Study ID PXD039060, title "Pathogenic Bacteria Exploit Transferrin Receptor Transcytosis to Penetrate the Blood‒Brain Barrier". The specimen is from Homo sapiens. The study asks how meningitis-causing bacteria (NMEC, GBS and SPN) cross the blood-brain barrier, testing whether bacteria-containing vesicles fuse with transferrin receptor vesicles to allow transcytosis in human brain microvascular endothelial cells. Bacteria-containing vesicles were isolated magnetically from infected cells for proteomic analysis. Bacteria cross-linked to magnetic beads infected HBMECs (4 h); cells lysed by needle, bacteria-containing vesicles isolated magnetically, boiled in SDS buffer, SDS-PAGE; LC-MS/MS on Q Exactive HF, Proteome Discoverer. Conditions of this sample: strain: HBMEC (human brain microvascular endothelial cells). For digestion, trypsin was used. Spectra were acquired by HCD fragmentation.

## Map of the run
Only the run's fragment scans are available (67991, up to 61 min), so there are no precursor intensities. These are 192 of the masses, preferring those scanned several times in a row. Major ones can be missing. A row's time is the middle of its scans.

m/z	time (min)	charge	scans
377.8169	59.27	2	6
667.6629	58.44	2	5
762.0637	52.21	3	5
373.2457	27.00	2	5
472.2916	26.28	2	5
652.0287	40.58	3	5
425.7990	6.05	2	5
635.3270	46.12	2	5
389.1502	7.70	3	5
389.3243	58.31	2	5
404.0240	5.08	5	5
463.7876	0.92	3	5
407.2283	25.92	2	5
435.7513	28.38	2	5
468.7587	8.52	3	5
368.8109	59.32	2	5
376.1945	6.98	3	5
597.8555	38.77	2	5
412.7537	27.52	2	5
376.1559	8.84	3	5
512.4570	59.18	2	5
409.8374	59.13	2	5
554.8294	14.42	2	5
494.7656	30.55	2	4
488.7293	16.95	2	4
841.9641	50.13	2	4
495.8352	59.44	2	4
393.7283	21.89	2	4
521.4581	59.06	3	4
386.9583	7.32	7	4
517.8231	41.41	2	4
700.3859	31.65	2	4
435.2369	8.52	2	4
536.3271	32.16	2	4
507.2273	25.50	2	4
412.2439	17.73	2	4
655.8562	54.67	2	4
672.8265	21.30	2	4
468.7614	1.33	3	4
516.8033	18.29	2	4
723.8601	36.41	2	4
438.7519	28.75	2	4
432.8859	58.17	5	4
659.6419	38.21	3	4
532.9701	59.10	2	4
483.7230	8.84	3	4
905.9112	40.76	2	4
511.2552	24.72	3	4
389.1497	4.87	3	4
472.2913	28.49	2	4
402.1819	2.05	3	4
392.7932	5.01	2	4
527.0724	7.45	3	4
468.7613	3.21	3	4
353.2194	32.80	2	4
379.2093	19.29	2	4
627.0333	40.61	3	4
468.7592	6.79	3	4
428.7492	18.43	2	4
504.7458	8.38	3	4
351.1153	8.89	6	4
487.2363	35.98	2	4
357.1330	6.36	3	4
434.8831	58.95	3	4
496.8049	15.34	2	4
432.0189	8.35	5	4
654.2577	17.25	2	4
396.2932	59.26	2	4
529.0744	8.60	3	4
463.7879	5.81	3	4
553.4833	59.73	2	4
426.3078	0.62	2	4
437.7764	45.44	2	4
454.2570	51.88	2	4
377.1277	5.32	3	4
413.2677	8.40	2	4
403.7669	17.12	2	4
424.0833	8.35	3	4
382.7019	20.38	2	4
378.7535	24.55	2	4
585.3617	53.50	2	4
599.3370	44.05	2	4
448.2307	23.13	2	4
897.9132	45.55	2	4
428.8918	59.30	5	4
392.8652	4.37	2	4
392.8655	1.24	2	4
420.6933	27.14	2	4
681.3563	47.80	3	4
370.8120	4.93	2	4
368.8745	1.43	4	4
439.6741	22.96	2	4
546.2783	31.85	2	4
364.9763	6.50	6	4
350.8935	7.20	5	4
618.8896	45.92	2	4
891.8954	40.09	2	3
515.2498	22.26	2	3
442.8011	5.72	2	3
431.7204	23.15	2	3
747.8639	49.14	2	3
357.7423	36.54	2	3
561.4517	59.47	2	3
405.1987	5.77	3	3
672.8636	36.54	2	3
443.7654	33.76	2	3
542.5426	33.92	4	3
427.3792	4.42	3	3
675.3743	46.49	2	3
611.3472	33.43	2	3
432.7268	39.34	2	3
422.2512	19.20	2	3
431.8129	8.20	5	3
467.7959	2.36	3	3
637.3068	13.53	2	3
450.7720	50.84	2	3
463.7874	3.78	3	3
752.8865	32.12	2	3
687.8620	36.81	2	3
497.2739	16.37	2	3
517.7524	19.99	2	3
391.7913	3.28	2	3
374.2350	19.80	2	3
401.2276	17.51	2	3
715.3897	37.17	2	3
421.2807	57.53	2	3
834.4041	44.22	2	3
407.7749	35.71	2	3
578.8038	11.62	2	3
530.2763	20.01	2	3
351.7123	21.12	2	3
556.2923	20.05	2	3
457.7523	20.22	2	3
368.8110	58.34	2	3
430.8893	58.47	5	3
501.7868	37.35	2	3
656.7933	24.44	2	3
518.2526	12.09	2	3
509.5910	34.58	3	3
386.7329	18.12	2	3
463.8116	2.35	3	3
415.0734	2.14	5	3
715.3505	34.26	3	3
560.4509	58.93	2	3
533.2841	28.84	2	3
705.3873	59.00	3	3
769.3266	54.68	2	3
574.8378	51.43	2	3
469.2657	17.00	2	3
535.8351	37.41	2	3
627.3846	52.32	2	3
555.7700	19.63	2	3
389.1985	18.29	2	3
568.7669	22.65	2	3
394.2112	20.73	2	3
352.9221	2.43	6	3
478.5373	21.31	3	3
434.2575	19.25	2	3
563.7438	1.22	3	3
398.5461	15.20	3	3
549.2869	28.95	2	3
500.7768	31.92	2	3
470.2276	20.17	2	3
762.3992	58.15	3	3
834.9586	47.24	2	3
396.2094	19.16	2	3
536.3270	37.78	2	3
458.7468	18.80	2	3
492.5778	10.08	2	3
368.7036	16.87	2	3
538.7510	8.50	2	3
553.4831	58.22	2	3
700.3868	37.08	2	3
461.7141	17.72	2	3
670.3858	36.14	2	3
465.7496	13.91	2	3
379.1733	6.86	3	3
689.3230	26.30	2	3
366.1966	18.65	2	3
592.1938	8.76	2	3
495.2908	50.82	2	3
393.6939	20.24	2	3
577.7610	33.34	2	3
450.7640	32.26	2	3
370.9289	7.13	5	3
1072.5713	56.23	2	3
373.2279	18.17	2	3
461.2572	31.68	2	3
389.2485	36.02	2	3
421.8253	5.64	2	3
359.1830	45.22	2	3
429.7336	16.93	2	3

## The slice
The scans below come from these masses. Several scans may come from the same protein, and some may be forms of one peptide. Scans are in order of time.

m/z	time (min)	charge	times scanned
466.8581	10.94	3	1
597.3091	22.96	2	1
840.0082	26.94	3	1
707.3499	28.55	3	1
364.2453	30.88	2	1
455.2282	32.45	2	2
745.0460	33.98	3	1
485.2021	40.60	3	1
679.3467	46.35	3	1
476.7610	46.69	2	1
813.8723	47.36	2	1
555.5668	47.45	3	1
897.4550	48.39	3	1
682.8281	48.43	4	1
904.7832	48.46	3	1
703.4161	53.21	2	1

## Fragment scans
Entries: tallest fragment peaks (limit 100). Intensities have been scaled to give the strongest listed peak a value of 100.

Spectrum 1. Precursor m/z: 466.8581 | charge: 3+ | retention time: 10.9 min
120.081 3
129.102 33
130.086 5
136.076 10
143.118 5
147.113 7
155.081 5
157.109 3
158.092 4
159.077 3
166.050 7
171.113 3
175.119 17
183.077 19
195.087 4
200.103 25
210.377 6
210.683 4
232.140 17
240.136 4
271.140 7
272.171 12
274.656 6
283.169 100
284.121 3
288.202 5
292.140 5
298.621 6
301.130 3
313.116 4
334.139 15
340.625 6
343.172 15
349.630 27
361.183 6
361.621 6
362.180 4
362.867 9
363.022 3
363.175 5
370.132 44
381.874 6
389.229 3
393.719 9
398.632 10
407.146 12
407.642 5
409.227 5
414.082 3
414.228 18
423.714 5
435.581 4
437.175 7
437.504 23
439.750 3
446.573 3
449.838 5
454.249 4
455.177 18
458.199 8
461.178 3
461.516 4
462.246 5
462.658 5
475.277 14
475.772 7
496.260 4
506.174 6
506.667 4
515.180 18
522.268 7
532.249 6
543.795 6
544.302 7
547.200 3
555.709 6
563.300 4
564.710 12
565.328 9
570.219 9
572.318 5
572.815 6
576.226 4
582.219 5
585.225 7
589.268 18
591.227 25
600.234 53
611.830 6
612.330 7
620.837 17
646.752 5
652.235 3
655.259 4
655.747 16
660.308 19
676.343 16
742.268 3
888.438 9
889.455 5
First choice: AQAVSEDAGGNEGR and a calcium ion in place of two protons (+37.947 Da), position not fixed by the fragments, 90%
From: Eukaryotic translation initiation factor 3 subunit B (EIF3B, P55884)
Labelled peaks: y1 = 175.119, y2 = 232.140, y3 = 361.183, y5 = 532.249, y6 = 589.268, y7 = 660.308, y8++ = 407.146, y10++ = 515.180, y11++ = 564.710, y12++ = 600.234, b2 = 200.103, b3 = 271.140, y1-H2O = 157.109, y1-NH3 = 158.092, y3-H2O = 343.172, y4-NH3 = 458.199, y8-NH3++ = 398.632, y9-H2O++ = 462.658, y10-H2O++ = 506.174, y10-NH3++ = 506.667, y11-H2O++ = 555.709, y12-H2O++ = 591.227, y13-H2O++ = 655.259, y13-NH3++ = 655.747, b2-NH3 = 183.077, parent-NH3+++ = 461.178, parent-NH3+++ iso1 = 461.516

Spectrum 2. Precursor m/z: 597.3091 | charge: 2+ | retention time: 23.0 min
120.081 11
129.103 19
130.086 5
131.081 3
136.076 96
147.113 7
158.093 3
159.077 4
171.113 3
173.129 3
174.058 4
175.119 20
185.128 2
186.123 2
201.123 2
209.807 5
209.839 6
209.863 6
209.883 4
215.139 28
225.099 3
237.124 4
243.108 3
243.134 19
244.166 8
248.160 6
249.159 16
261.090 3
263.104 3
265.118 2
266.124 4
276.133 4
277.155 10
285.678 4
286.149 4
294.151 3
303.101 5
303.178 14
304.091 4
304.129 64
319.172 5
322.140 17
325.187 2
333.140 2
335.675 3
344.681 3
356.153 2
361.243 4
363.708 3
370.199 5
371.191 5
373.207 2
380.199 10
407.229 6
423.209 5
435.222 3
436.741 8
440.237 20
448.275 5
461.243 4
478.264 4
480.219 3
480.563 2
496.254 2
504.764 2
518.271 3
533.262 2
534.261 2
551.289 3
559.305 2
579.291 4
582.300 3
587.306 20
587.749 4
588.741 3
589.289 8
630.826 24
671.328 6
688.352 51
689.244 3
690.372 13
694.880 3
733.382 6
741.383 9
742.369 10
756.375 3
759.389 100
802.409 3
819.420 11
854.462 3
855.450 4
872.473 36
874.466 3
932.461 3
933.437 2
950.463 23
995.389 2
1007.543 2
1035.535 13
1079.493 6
First choice: GTYLATFHQR, 99%
From: Eukaryotic translation initiation factor 3 subunit B (EIF3B, P55884)
Labelled peaks: y1 = 175.119, y2 = 303.178, y3 = 440.237, y4 = 587.306, y5 = 688.352, y5++ = 344.681, y6 = 759.389, y6++ = 380.199, y7 = 872.473, y7++ = 436.741, y8 = 1035.535, y8++ = 518.271, b2 = 159.077, b3 = 322.140, b4 = 435.222, y1-NH3 = 158.093, y2-NH3 = 286.149, y3-NH3 = 423.209, y5-NH3 = 671.328, y5-H2O++ = 335.675, y6-H2O = 741.383, y6-NH3 = 742.369, y6-H2O++ = 371.191, y7-H2O = 854.462, y7-NH3 = 855.450, b3-H2O = 304.129, a2 = 131.081, a4 = 407.229, internal-LA = 185.128, internal-TY-CO = 237.124, internal-YL-CO = 249.159, internal-TY = 265.118, internal-HQ = 266.124, internal-YL = 277.155, imm. F = 120.081, imm. Y = 136.076

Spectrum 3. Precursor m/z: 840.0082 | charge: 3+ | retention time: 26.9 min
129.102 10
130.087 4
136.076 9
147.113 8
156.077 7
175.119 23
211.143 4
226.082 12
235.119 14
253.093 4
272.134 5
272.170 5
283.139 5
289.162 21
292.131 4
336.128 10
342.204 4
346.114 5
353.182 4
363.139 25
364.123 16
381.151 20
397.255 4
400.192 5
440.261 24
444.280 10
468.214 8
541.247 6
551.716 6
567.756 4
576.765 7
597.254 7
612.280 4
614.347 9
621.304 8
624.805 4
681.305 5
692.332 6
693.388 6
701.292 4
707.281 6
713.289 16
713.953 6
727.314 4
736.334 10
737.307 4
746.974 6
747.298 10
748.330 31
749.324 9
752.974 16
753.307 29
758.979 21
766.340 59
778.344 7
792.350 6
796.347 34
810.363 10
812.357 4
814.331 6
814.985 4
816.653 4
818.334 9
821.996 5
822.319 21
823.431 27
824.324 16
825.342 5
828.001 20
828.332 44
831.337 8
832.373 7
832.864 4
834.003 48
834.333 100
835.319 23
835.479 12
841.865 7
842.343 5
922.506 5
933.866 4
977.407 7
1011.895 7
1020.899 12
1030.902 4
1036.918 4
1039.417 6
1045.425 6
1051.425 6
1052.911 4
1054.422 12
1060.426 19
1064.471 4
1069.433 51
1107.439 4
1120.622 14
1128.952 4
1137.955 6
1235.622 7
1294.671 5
First choice: QDHPSSMGVYGQESGGFSGPGENR, carrying a calcium ion in place of two protons (+37.947 Da) at an undetermined site, 40%
From: RNA-binding protein EWS (EWSR1, Q01844), if the peptide is right
Labelled peaks: y1 = 175.119, y2 = 289.162, y11 = 1064.471, y18++ = 933.866, y19++ = 977.407, y20++ = 1020.899, y21++ = 1069.433, y21+++ = 713.289, y22++ = 1137.955, y22+++ = 758.979, b3 = 381.151, y2-NH3 = 272.134, y3-H2O = 400.192, y6-NH3 = 612.280, y16-NH3++ = 831.337, y20-H2O++ = 1011.895, y21-H2O++ = 1060.426, y22-H2O++ = 1128.952, b2-H2O = 226.082, b3-H2O = 363.139, b3-NH3 = 364.123, b8-H2O = 822.319, parent-H2O+++ = 834.003, parent-NH3+++ = 834.333, internal-GFS = 292.131, imm. Y = 136.076

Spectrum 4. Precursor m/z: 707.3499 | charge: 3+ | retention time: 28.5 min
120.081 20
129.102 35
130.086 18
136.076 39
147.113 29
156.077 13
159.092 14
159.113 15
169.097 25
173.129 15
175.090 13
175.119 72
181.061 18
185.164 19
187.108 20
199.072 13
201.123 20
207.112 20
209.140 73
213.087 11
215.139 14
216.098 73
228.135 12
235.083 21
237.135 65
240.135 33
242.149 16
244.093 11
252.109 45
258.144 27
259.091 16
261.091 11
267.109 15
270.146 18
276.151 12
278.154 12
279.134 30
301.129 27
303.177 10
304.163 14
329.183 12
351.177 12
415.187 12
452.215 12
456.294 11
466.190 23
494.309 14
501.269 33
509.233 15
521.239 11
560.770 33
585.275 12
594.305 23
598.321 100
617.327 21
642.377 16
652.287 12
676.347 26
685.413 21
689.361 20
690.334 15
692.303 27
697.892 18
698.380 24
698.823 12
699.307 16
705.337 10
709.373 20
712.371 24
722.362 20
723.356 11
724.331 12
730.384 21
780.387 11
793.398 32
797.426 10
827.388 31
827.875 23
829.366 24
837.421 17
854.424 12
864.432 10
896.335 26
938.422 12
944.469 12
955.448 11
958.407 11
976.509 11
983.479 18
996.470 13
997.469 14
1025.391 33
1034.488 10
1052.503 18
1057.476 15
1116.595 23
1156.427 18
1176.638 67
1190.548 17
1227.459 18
First choice: SQLEEHLSQLQDNPPQEK, 99%
From: Nuclear mitotic apparatus protein 1 (NUMA1, Q14980)
Labelled peaks: y1 = 147.113, y2 = 276.151, y4 = 501.269, y5 = 598.321, y6 = 712.371, y7 = 827.388, y8 = 955.448, b2 = 216.098, b3 = 329.183, b6 = 724.331, b7 = 837.421, b9 = 1052.503, y1-H2O = 129.102, y1-NH3 = 130.086, y2-H2O = 258.144, y8-NH3 = 938.422, y12-NH3++ = 690.334, y16-NH3++ = 944.469, b2-NH3 = 199.072, b9-H2O = 1034.488, internal-PPQE = 452.215, internal-LEEH = 509.233

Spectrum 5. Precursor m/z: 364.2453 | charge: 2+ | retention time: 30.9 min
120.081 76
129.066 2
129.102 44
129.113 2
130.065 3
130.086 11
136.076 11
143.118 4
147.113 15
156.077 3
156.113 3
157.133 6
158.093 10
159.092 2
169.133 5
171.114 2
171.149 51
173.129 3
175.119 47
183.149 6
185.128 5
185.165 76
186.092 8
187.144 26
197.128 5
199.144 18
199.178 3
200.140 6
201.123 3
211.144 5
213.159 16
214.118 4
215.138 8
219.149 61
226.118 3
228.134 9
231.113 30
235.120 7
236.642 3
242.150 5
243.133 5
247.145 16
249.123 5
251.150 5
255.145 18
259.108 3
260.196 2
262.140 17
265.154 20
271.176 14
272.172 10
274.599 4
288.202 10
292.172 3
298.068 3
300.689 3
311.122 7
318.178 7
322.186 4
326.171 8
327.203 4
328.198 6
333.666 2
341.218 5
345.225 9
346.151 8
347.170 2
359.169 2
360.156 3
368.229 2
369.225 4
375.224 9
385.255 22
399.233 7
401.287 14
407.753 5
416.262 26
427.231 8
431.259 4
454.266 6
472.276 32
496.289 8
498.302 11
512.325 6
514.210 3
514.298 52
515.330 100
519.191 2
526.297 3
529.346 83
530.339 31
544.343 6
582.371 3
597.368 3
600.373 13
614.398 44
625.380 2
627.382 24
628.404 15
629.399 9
First choice: VVLAGLR, 99%
From: Eukaryotic translation initiation factor 3 subunit B (EIF3B, P55884)
Labelled peaks: y1 = 175.119, y2 = 288.202, y3 = 345.225, y4 = 416.262, y5 = 529.346, b2 = 199.144, y1-NH3 = 158.093, y2-NH3 = 271.176, y3-NH3 = 328.198, y4-NH3 = 399.233, a2 = 171.149, internal-LAG = 242.150, internal-VLAG = 341.218, imm. R = 129.113

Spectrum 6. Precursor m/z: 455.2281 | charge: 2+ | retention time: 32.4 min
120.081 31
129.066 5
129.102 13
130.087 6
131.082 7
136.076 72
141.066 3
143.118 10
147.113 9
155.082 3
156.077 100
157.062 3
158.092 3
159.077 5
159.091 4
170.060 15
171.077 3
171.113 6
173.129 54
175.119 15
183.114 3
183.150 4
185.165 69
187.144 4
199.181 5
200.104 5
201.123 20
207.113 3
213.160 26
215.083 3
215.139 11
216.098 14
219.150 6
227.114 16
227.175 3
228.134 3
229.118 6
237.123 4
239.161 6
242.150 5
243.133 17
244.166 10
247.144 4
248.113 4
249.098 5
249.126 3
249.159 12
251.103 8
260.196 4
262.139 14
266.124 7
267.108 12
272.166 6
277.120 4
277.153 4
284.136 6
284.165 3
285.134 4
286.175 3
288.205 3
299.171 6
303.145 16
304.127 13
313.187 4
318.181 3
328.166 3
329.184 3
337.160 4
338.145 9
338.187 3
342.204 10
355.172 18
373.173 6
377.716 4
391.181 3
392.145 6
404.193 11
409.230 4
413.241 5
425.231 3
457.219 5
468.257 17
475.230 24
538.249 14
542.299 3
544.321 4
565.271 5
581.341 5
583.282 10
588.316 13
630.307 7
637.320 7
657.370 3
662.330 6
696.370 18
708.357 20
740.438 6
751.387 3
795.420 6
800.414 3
Relative to scan 2, this peptide measures about 284.16 Da lighter. The peaks in common include scan 2's b2. Shifted by that mass: that scan's y3 to 156.077 (y1 here), y4 to 303.145 (y2 here), y5 to 404.193 (y3 here), y6 to 475.230 (y4 here), y7 to 588.316 (y5 here).
First choice: GTYLATFH, 99%
From: Eukaryotic translation initiation factor 3 subunit B (EIF3B, P55884)
Labelled peaks: y1 = 156.077, y2 = 303.145, y3 = 404.193, y4 = 475.230, y5 = 588.316, b2 = 159.077, y2-H2O = 285.134, y4-H2O = 457.219, b2-H2O = 141.066, b3-H2O = 304.127, a2 = 131.082, internal-LAT = 286.175, imm. F = 120.081, imm. Y = 136.076

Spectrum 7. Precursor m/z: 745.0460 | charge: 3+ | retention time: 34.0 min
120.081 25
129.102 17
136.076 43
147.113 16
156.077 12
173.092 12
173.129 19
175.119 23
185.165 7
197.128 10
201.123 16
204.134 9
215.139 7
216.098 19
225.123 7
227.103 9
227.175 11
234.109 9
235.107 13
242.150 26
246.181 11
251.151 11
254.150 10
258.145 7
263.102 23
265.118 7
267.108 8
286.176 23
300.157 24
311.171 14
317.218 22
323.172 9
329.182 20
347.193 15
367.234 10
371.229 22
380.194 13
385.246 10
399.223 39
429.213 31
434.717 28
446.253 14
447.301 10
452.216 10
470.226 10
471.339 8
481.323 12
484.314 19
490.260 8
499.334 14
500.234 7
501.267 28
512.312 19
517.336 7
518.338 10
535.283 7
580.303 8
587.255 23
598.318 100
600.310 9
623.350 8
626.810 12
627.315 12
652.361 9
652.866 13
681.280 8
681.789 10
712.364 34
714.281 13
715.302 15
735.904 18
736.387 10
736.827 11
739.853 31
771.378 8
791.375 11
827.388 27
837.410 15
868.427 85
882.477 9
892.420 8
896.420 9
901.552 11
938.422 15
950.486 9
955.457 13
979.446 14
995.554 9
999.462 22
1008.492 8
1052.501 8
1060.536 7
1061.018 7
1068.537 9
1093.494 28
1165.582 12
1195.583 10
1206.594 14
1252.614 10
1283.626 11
Against scan 4, the neutral mass is about 113.09 Da heavier. Shared peaks include that scan's y1, y4, y5, y6, y7 and y8. Shifted by that mass: scan 4's b2 to 329.182 (b3 here), b6 to 837.410 (b7 here), b9 to 1165.582 (b10 here).
First choice: LSQLEEHLSQLQDNPPQEK, 99%
From: Nuclear mitotic apparatus protein 1 (NUMA1, Q14980)
Labelled peaks: y1 = 147.113, y4 = 501.267, y5 = 598.318, y6 = 712.364, y7 = 827.388, y8 = 955.457, y9 = 1068.537, y11 = 1283.626, y15++ = 896.420, b2 = 201.123, b3 = 329.182, b7 = 837.410, b8 = 950.486, b10 = 1165.582, y1-H2O = 129.102, y2-H2O = 258.145, y5-H2O = 580.303, y8-NH3 = 938.422, y17-NH3++ = 1008.492, b3-H2O = 311.171, a2 = 173.129, internal-PPQ = 323.172, internal-EHL = 380.194, internal-PPQE = 452.216, internal-QLEE = 500.234

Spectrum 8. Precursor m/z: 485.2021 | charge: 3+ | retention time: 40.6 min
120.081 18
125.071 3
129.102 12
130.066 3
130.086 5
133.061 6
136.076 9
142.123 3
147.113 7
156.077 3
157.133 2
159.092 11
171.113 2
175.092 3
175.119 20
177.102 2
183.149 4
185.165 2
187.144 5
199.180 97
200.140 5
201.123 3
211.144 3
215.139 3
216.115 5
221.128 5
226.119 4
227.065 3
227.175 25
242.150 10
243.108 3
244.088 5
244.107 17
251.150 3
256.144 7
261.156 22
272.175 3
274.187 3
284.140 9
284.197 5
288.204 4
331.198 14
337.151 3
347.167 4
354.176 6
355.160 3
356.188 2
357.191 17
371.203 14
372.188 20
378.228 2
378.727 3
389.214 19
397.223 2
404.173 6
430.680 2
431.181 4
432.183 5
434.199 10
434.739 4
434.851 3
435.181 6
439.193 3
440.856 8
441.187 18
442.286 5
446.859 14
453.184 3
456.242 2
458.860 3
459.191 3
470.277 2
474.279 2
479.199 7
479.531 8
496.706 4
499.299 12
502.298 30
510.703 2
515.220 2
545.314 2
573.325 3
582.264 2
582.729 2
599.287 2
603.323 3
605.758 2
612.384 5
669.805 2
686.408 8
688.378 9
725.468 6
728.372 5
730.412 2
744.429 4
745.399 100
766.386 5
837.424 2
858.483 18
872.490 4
First choice: DQYSVIFESGDR and a calcium ion in place of two protons (+37.947 Da), position not fixed by the fragments, 35%
From: Eukaryotic translation initiation factor 3 subunit B (EIF3B, P55884), if the peptide is right
Labelled peaks: y1 = 175.119, y3 = 347.167, y4 = 434.199, y10++ = 605.758, y10+++ = 404.173, y11+++ = 446.859, y9-H2O++ = 515.220, b2-NH3 = 227.065, parent-H2O+++ = 479.199, parent-NH3+++ = 479.531, imm. F = 120.081, imm. Y = 136.076

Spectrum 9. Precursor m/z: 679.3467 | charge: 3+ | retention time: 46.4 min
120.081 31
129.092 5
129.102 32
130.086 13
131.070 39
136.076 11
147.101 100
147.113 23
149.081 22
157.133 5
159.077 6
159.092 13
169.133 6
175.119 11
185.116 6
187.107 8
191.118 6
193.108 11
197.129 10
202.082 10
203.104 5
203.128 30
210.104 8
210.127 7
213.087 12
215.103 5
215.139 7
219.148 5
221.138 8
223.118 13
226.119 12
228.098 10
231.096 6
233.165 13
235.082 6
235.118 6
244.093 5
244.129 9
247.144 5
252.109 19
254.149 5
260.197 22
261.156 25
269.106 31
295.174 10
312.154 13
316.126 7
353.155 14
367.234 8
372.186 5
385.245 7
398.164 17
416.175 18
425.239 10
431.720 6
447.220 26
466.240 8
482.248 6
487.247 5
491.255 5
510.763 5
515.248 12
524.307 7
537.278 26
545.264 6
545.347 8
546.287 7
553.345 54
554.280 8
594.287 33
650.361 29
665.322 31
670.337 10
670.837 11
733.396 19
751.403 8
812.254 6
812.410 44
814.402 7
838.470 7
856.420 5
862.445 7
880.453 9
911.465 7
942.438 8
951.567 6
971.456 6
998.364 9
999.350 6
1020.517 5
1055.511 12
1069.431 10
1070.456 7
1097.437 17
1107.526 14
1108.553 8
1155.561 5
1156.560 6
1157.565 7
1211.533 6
First choice: NHTLALTETGSVFAFGENK, 99%
From: Protein RCC2 (RCC2, Q9P258)
Labelled peaks: y1 = 147.113, y2 = 261.156, y4 = 447.220, y5 = 594.287, y6 = 665.322, y8 = 911.465, y10 = 1055.511, y11 = 1156.560, b2 = 252.109, b3 = 353.155, b4 = 466.240, b5 = 537.278, b6 = 650.361, b7 = 751.403, b8 = 880.453, b9++ = 491.255, y1-H2O = 129.102, y1-NH3 = 130.086, y2-NH3 = 244.129, y3-H2O = 372.186, b2-NH3 = 235.082, b7-H2O = 733.396, b8-H2O = 862.445, b8-H2O++ = 431.720, b9-H2O++ = 482.248, b10-H2O = 1020.517, b10-H2O++ = 510.763, b11-H2O = 1107.526, b11-H2O++ = 554.280, imm. F = 120.081, y11 iso1 = 1157.565

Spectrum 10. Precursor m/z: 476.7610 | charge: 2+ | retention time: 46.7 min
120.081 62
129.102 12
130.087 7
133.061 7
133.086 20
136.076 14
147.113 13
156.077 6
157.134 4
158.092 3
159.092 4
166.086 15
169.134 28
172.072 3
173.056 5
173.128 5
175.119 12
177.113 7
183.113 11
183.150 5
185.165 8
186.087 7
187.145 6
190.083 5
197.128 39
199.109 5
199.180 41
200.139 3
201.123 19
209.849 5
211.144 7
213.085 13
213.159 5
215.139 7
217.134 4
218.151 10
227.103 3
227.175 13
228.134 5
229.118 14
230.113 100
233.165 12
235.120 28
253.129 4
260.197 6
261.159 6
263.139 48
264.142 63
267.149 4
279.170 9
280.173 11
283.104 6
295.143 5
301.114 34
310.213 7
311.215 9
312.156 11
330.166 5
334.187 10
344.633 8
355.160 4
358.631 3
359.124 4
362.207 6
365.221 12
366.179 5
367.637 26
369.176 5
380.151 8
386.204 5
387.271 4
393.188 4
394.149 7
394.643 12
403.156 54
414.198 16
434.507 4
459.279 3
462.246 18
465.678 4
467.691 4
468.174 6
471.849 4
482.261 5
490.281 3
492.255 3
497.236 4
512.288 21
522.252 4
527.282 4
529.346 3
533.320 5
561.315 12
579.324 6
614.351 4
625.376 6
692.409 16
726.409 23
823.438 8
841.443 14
First choice: DGQILPVPN, 99%
From: Protein RCC2 (RCC2, Q9P258)
Labelled peaks: y1 = 133.061, y2 = 230.113, b2 = 173.056, b3 = 301.114, b4 = 414.198, b5 = 527.282, y2-NH3 = 213.085, y3-NH3 = 312.156, b3-H2O = 283.104, a4 = 386.204

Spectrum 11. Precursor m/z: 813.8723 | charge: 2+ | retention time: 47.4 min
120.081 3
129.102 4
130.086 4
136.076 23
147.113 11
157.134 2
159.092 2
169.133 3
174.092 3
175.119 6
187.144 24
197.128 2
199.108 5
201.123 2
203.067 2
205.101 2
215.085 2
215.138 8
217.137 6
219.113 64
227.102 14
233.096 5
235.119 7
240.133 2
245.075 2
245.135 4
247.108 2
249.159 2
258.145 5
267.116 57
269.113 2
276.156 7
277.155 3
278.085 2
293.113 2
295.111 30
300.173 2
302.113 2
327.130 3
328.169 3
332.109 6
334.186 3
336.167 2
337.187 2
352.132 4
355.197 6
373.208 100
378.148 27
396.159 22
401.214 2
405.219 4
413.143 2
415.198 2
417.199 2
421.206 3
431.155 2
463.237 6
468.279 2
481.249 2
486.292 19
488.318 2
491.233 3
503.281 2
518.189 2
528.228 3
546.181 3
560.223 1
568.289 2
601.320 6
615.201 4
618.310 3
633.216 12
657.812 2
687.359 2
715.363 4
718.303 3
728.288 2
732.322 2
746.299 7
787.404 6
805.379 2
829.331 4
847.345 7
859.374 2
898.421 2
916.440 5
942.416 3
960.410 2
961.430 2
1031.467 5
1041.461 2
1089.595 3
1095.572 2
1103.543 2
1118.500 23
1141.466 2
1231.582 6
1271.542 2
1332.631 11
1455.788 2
First choice: YMTISDEWDIPEK, 99%
From: Eukaryotic translation initiation factor 3 subunit B (EIF3B, P55884)
Labelled peaks: y1 = 147.113, y2 = 276.156, y3 = 373.208, y4 = 486.292, y5 = 601.320, y6 = 787.404, y7 = 916.440, y8 = 1031.467, y9 = 1118.500, y10 = 1231.582, y11 = 1332.631, b2 = 295.111, b3 = 396.159, y1-H2O = 129.102, y1-NH3 = 130.086, y2-H2O = 258.145, y3-H2O = 355.197, y4-H2O = 468.279, y11-H2O++ = 657.812, b3-H2O = 378.148, b4-H2O = 491.233, a2 = 267.116, internal-TI-CO = 187.144, internal-TI-H2O = 197.128, internal-PE-CO = 199.108, internal-IS = 201.123, internal-SD = 203.067, internal-MT-CO = 205.101, internal-MT-H2O = 215.085, internal-TI = 215.138, internal-PE = 227.102, internal-MT = 233.096, internal-DE = 245.075, internal-WD = 302.113, internal-SDE = 332.109, internal-DEW-H2O = 413.143, internal-WDI = 415.198, internal-TISD = 417.199, internal-DEW = 431.155, internal-SDEW = 518.189, internal-DEWD = 546.181, imm. Y = 136.076, imm. W = 159.092

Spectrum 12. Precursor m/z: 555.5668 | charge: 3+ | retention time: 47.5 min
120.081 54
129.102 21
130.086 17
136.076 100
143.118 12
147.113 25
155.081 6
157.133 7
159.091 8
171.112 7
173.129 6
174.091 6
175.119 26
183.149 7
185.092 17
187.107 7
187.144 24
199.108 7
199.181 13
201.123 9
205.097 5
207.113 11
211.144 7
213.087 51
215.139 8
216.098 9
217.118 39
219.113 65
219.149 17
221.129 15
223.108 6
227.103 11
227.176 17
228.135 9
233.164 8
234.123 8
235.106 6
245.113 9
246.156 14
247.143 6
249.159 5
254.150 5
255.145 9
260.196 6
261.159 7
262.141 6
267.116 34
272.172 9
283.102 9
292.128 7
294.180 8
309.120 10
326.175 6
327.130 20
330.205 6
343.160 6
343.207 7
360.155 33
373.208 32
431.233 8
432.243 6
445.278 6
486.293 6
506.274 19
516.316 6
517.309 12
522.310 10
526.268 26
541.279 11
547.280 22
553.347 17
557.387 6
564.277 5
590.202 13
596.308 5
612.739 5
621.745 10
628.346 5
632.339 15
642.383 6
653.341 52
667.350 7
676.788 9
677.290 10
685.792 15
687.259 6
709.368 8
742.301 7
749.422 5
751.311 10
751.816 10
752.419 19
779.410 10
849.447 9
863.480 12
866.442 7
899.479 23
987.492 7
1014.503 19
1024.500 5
First choice: YMTISDEWDIPEK and a calcium ion in place of two protons (+37.947 Da), position not fixed by the fragments, 40%
From: Eukaryotic translation initiation factor 3 subunit B (EIF3B, P55884), if the peptide is right
Labelled peaks: y1 = 147.113, y3 = 373.208, y3++ = 187.107, y4 = 486.293, y11++ = 685.792, y12++ = 751.311, y1-H2O = 129.102, y1-NH3 = 130.086, y11-H2O++ = 676.788, y12-H2O++ = 742.301, a2 = 267.116, imm. Y = 136.076, imm. W = 159.091, y11-H2O++ iso1 = 677.290, y12++ iso1 = 751.816

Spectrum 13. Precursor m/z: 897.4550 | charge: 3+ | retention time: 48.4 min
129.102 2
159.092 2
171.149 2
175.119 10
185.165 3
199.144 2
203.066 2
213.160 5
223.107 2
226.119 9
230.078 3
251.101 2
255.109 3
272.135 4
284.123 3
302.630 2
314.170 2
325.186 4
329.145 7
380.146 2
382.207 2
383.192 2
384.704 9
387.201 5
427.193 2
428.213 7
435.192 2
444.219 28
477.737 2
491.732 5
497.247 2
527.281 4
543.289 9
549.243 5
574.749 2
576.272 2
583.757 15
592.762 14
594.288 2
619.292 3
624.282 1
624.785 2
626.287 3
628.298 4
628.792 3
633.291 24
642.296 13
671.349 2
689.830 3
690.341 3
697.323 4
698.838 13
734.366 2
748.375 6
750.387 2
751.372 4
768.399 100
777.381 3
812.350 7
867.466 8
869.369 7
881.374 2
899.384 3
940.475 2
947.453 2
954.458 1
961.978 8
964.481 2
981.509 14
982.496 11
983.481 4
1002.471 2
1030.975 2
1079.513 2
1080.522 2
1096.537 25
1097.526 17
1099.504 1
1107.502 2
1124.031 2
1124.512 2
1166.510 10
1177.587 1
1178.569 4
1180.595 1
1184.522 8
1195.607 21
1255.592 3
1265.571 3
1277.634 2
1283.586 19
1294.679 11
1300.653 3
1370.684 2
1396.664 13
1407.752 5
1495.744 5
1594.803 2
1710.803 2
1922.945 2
First choice: DRPQEADGIDSVIVVDNVPQVGPDR, 99%
From: Eukaryotic translation initiation factor 3 subunit B (EIF3B, P55884)
Labelled peaks: y1 = 175.119, y3 = 387.201, y4 = 444.219, y5 = 543.289, y6 = 671.349, y7 = 768.399, y7++ = 384.704, y8 = 867.466, y9 = 981.509, y10 = 1096.537, y11 = 1195.607, y12 = 1294.679, y13 = 1407.752, b2 = 272.135, b4 = 497.247, b5 = 626.287, b6 = 697.323, b7 = 812.350, b8 = 869.369, b8++ = 435.192, b9++ = 491.732, b10++ = 549.243, b11 = 1184.522, b11++ = 592.762, b12 = 1283.586, b12++ = 642.296, b13 = 1396.664, b13++ = 698.838, b14 = 1495.744, b14++ = 748.375, b15 = 1594.803, b18 = 1922.945, b18++ = 961.978, y4-NH3 = 427.193, y7-H2O = 750.387, y7-NH3 = 751.372, y9-NH3 = 964.481, y10-NH3 = 1079.513, y11-H2O = 1177.587, y11-NH3 = 1178.569, y12-NH3 = 1277.634, b2-NH3 = 255.109, b11-H2O = 1166.510, b11-H2O++ = 583.757, b12-H2O = 1265.571, b12-H2O++ = 633.291, b13-H2O++ = 689.830, a12 = 1255.592, internal-VV-CO = 171.149, internal-VI-CO = 185.165, internal-VV = 199.144, internal-DS = 203.066, internal-VI = 213.160, internal-PQ = 226.119, internal-DN = 230.078, internal-VVD = 314.170, internal-VPQ = 325.186, internal-QEA = 329.145, internal-PQVG = 382.207, internal-VVDN = 428.213, internal-PQVGPD = 594.288, y10-NH3 iso1 = 1080.522

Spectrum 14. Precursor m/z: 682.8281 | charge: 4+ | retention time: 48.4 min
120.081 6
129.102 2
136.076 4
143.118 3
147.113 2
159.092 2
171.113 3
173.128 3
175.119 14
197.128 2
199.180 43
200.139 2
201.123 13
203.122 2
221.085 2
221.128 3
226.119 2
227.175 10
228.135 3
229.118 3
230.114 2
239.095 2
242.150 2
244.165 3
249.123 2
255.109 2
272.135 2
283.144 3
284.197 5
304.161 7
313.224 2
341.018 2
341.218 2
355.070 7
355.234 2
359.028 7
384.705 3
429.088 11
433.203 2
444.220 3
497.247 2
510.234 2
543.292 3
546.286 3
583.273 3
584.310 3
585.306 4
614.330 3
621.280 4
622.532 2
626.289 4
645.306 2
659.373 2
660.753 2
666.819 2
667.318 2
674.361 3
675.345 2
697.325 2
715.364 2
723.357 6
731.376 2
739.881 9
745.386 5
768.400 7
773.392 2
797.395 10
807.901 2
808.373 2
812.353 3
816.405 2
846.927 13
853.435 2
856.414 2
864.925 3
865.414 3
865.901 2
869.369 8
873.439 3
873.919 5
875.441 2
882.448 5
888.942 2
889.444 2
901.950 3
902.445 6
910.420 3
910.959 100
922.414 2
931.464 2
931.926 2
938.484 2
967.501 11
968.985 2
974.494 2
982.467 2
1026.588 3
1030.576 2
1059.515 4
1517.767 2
Relative to scan 13, this peptide measures about 37.94 Da heavier. The peaks in common include scan 13's b6, b7, b8, y1, y4, y5, y7 and y7++.
First choice: DRPQEADGIDSVIVVDNVPQVGPDR, carrying a calcium ion in place of two protons (+37.947 Da) at an undetermined site, 85%
From: Eukaryotic translation initiation factor 3 subunit B (EIF3B, P55884)
Labelled peaks: y1 = 175.119, y4 = 444.220, y5 = 543.292, y7 = 768.400, y7++ = 384.705, y12++ = 666.819, y13++ = 723.357, y15++ = 816.405, y16++ = 873.919, b2 = 272.135, b4 = 497.247, b4++ = 249.123, b5 = 626.289, b6 = 697.325, b7 = 812.353, b8 = 869.369, b9 = 982.467, y15-NH3++ = 807.901, y16-NH3++ = 865.414, b2-NH3 = 255.109, b17-H2O++ = 922.414, y12++ iso1 = 667.318

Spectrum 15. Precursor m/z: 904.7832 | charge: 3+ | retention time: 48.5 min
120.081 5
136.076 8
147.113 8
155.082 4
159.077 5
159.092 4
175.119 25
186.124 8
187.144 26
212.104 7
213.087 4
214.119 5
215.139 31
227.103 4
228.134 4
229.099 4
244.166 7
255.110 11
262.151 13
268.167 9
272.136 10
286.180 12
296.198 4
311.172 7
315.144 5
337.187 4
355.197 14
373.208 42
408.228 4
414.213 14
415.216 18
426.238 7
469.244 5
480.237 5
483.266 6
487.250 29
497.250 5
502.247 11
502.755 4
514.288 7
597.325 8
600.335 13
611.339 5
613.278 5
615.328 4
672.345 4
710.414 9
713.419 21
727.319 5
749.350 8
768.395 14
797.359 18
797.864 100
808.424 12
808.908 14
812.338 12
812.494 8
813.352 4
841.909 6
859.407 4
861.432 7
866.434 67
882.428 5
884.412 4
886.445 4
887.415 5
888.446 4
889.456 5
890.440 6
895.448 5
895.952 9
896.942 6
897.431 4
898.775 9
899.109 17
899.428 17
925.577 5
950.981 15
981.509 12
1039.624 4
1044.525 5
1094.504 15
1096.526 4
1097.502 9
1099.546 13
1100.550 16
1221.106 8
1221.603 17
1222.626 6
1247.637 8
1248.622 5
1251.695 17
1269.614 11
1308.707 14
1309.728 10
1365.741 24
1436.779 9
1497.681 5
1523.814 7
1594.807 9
First choice: no reliable match

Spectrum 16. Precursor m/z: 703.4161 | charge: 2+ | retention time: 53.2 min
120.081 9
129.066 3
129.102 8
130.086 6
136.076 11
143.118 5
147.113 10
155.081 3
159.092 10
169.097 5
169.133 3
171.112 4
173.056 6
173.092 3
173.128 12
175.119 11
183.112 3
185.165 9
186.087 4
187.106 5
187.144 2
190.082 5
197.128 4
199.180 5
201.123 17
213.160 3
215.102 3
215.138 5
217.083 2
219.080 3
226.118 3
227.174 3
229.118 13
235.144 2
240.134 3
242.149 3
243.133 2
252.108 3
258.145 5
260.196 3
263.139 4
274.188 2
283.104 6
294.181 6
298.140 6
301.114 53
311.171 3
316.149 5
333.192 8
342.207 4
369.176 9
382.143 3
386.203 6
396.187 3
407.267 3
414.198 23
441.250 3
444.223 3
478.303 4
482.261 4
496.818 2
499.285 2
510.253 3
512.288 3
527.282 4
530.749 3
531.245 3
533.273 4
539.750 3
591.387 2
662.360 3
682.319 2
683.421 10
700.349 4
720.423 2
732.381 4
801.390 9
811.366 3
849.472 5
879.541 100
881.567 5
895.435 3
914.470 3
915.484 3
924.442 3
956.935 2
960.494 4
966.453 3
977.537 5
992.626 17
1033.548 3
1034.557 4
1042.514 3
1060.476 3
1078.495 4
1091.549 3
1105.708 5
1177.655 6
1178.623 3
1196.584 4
Compared with scan 10, the neutral mass is about 453.31 Da heavier. The peaks in common include scan 10's b2, b3, b4 and b5. Moved by the same mass: that scan's y2 to 683.421 (y6 here).
First choice: DGQILPVPNVVVR, 99%
From: Protein RCC2 (RCC2, Q9P258)
Labelled peaks: y1 = 175.119, y2 = 274.188, y6 = 683.421, y8 = 879.541, y9 = 992.626, y9++ = 496.818, y10 = 1105.708, b2 = 173.056, b3 = 301.114, b4 = 414.198, b5 = 527.282, b3-H2O = 283.104, b4-H2O = 396.187, b5-NH3 = 510.253, a4 = 386.203, a5 = 499.285, internal-PVP = 294.181, internal-VPN = 311.171
Likely co-fragmented peptide: VESLQEEIAFLK, 2+, precursor 703.38. Ions: y1 = 147.113, b2 = 229.118, y2 = 260.196, b3 = 316.149, y3 = 407.267, y4 = 478.303, y5 = 591.387, y7 = 849.472, y8 = 977.537

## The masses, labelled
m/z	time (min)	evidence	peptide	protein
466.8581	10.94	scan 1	AQAVSEDAGGNEGR, carrying a calcium ion in place of two protons (+37.947 Da) at an undetermined site	EIF3B
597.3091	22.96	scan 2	GTYLATFHQR	EIF3B
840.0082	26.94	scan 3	QDHPSSMGVYGQESGGFSGPGENR + a calcium ion in place of two protons (+37.947 Da) (site open) (only a guess)	EWSR1, if the peptide is right
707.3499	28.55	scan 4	SQLEEHLSQLQDNPPQEK	NUMA1
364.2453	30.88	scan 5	VVLAGLR	EIF3B
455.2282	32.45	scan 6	GTYLATFH	EIF3B
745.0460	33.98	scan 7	LSQLEEHLSQLQDNPPQEK	NUMA1
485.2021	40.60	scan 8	DQYSVIFESGDR plus a calcium ion in place of two protons (+37.947 Da), site not determined (only a guess)	EIF3B, if the peptide is right
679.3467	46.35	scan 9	NHTLALTETGSVFAFGENK	RCC2
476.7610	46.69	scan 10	DGQILPVPN	RCC2
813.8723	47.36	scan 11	YMTISDEWDIPEK	EIF3B
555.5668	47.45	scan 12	YMTISDEWDIPEK + a calcium ion in place of two protons (+37.947 Da) (site open) (only a guess)	EIF3B, if the peptide is right
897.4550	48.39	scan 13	DRPQEADGIDSVIVVDNVPQVGPDR	EIF3B
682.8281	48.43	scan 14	DRPQEADGIDSVIVVDNVPQVGPDR plus a calcium ion in place of two protons (+37.947 Da), site not determined	EIF3B
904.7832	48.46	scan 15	unassigned	-
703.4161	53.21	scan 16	DGQILPVPNVVVR	RCC2

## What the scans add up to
- Scans 1, 2, 5, 6, 11, 13 and 14: 6 peptides of Eukaryotic translation initiation factor 3 subunit B (EIF3B, P55884). These scans cover residues 121-134, 175-199, 272-284, 346-355 and 623-629 of its 814 residues. Scans 8 and 12 may belong here too.
- Scans 4 and 7: 2 peptides of Nuclear mitotic apparatus protein 1 (NUMA1, Q14980). These scans cover residues 387-405 of its 2115 residues.
- Scans 9, 10 and 16: 3 peptides of Protein RCC2 (RCC2, Q9P258). These scans cover residues 212-230 and 321-333 of its 522 residues.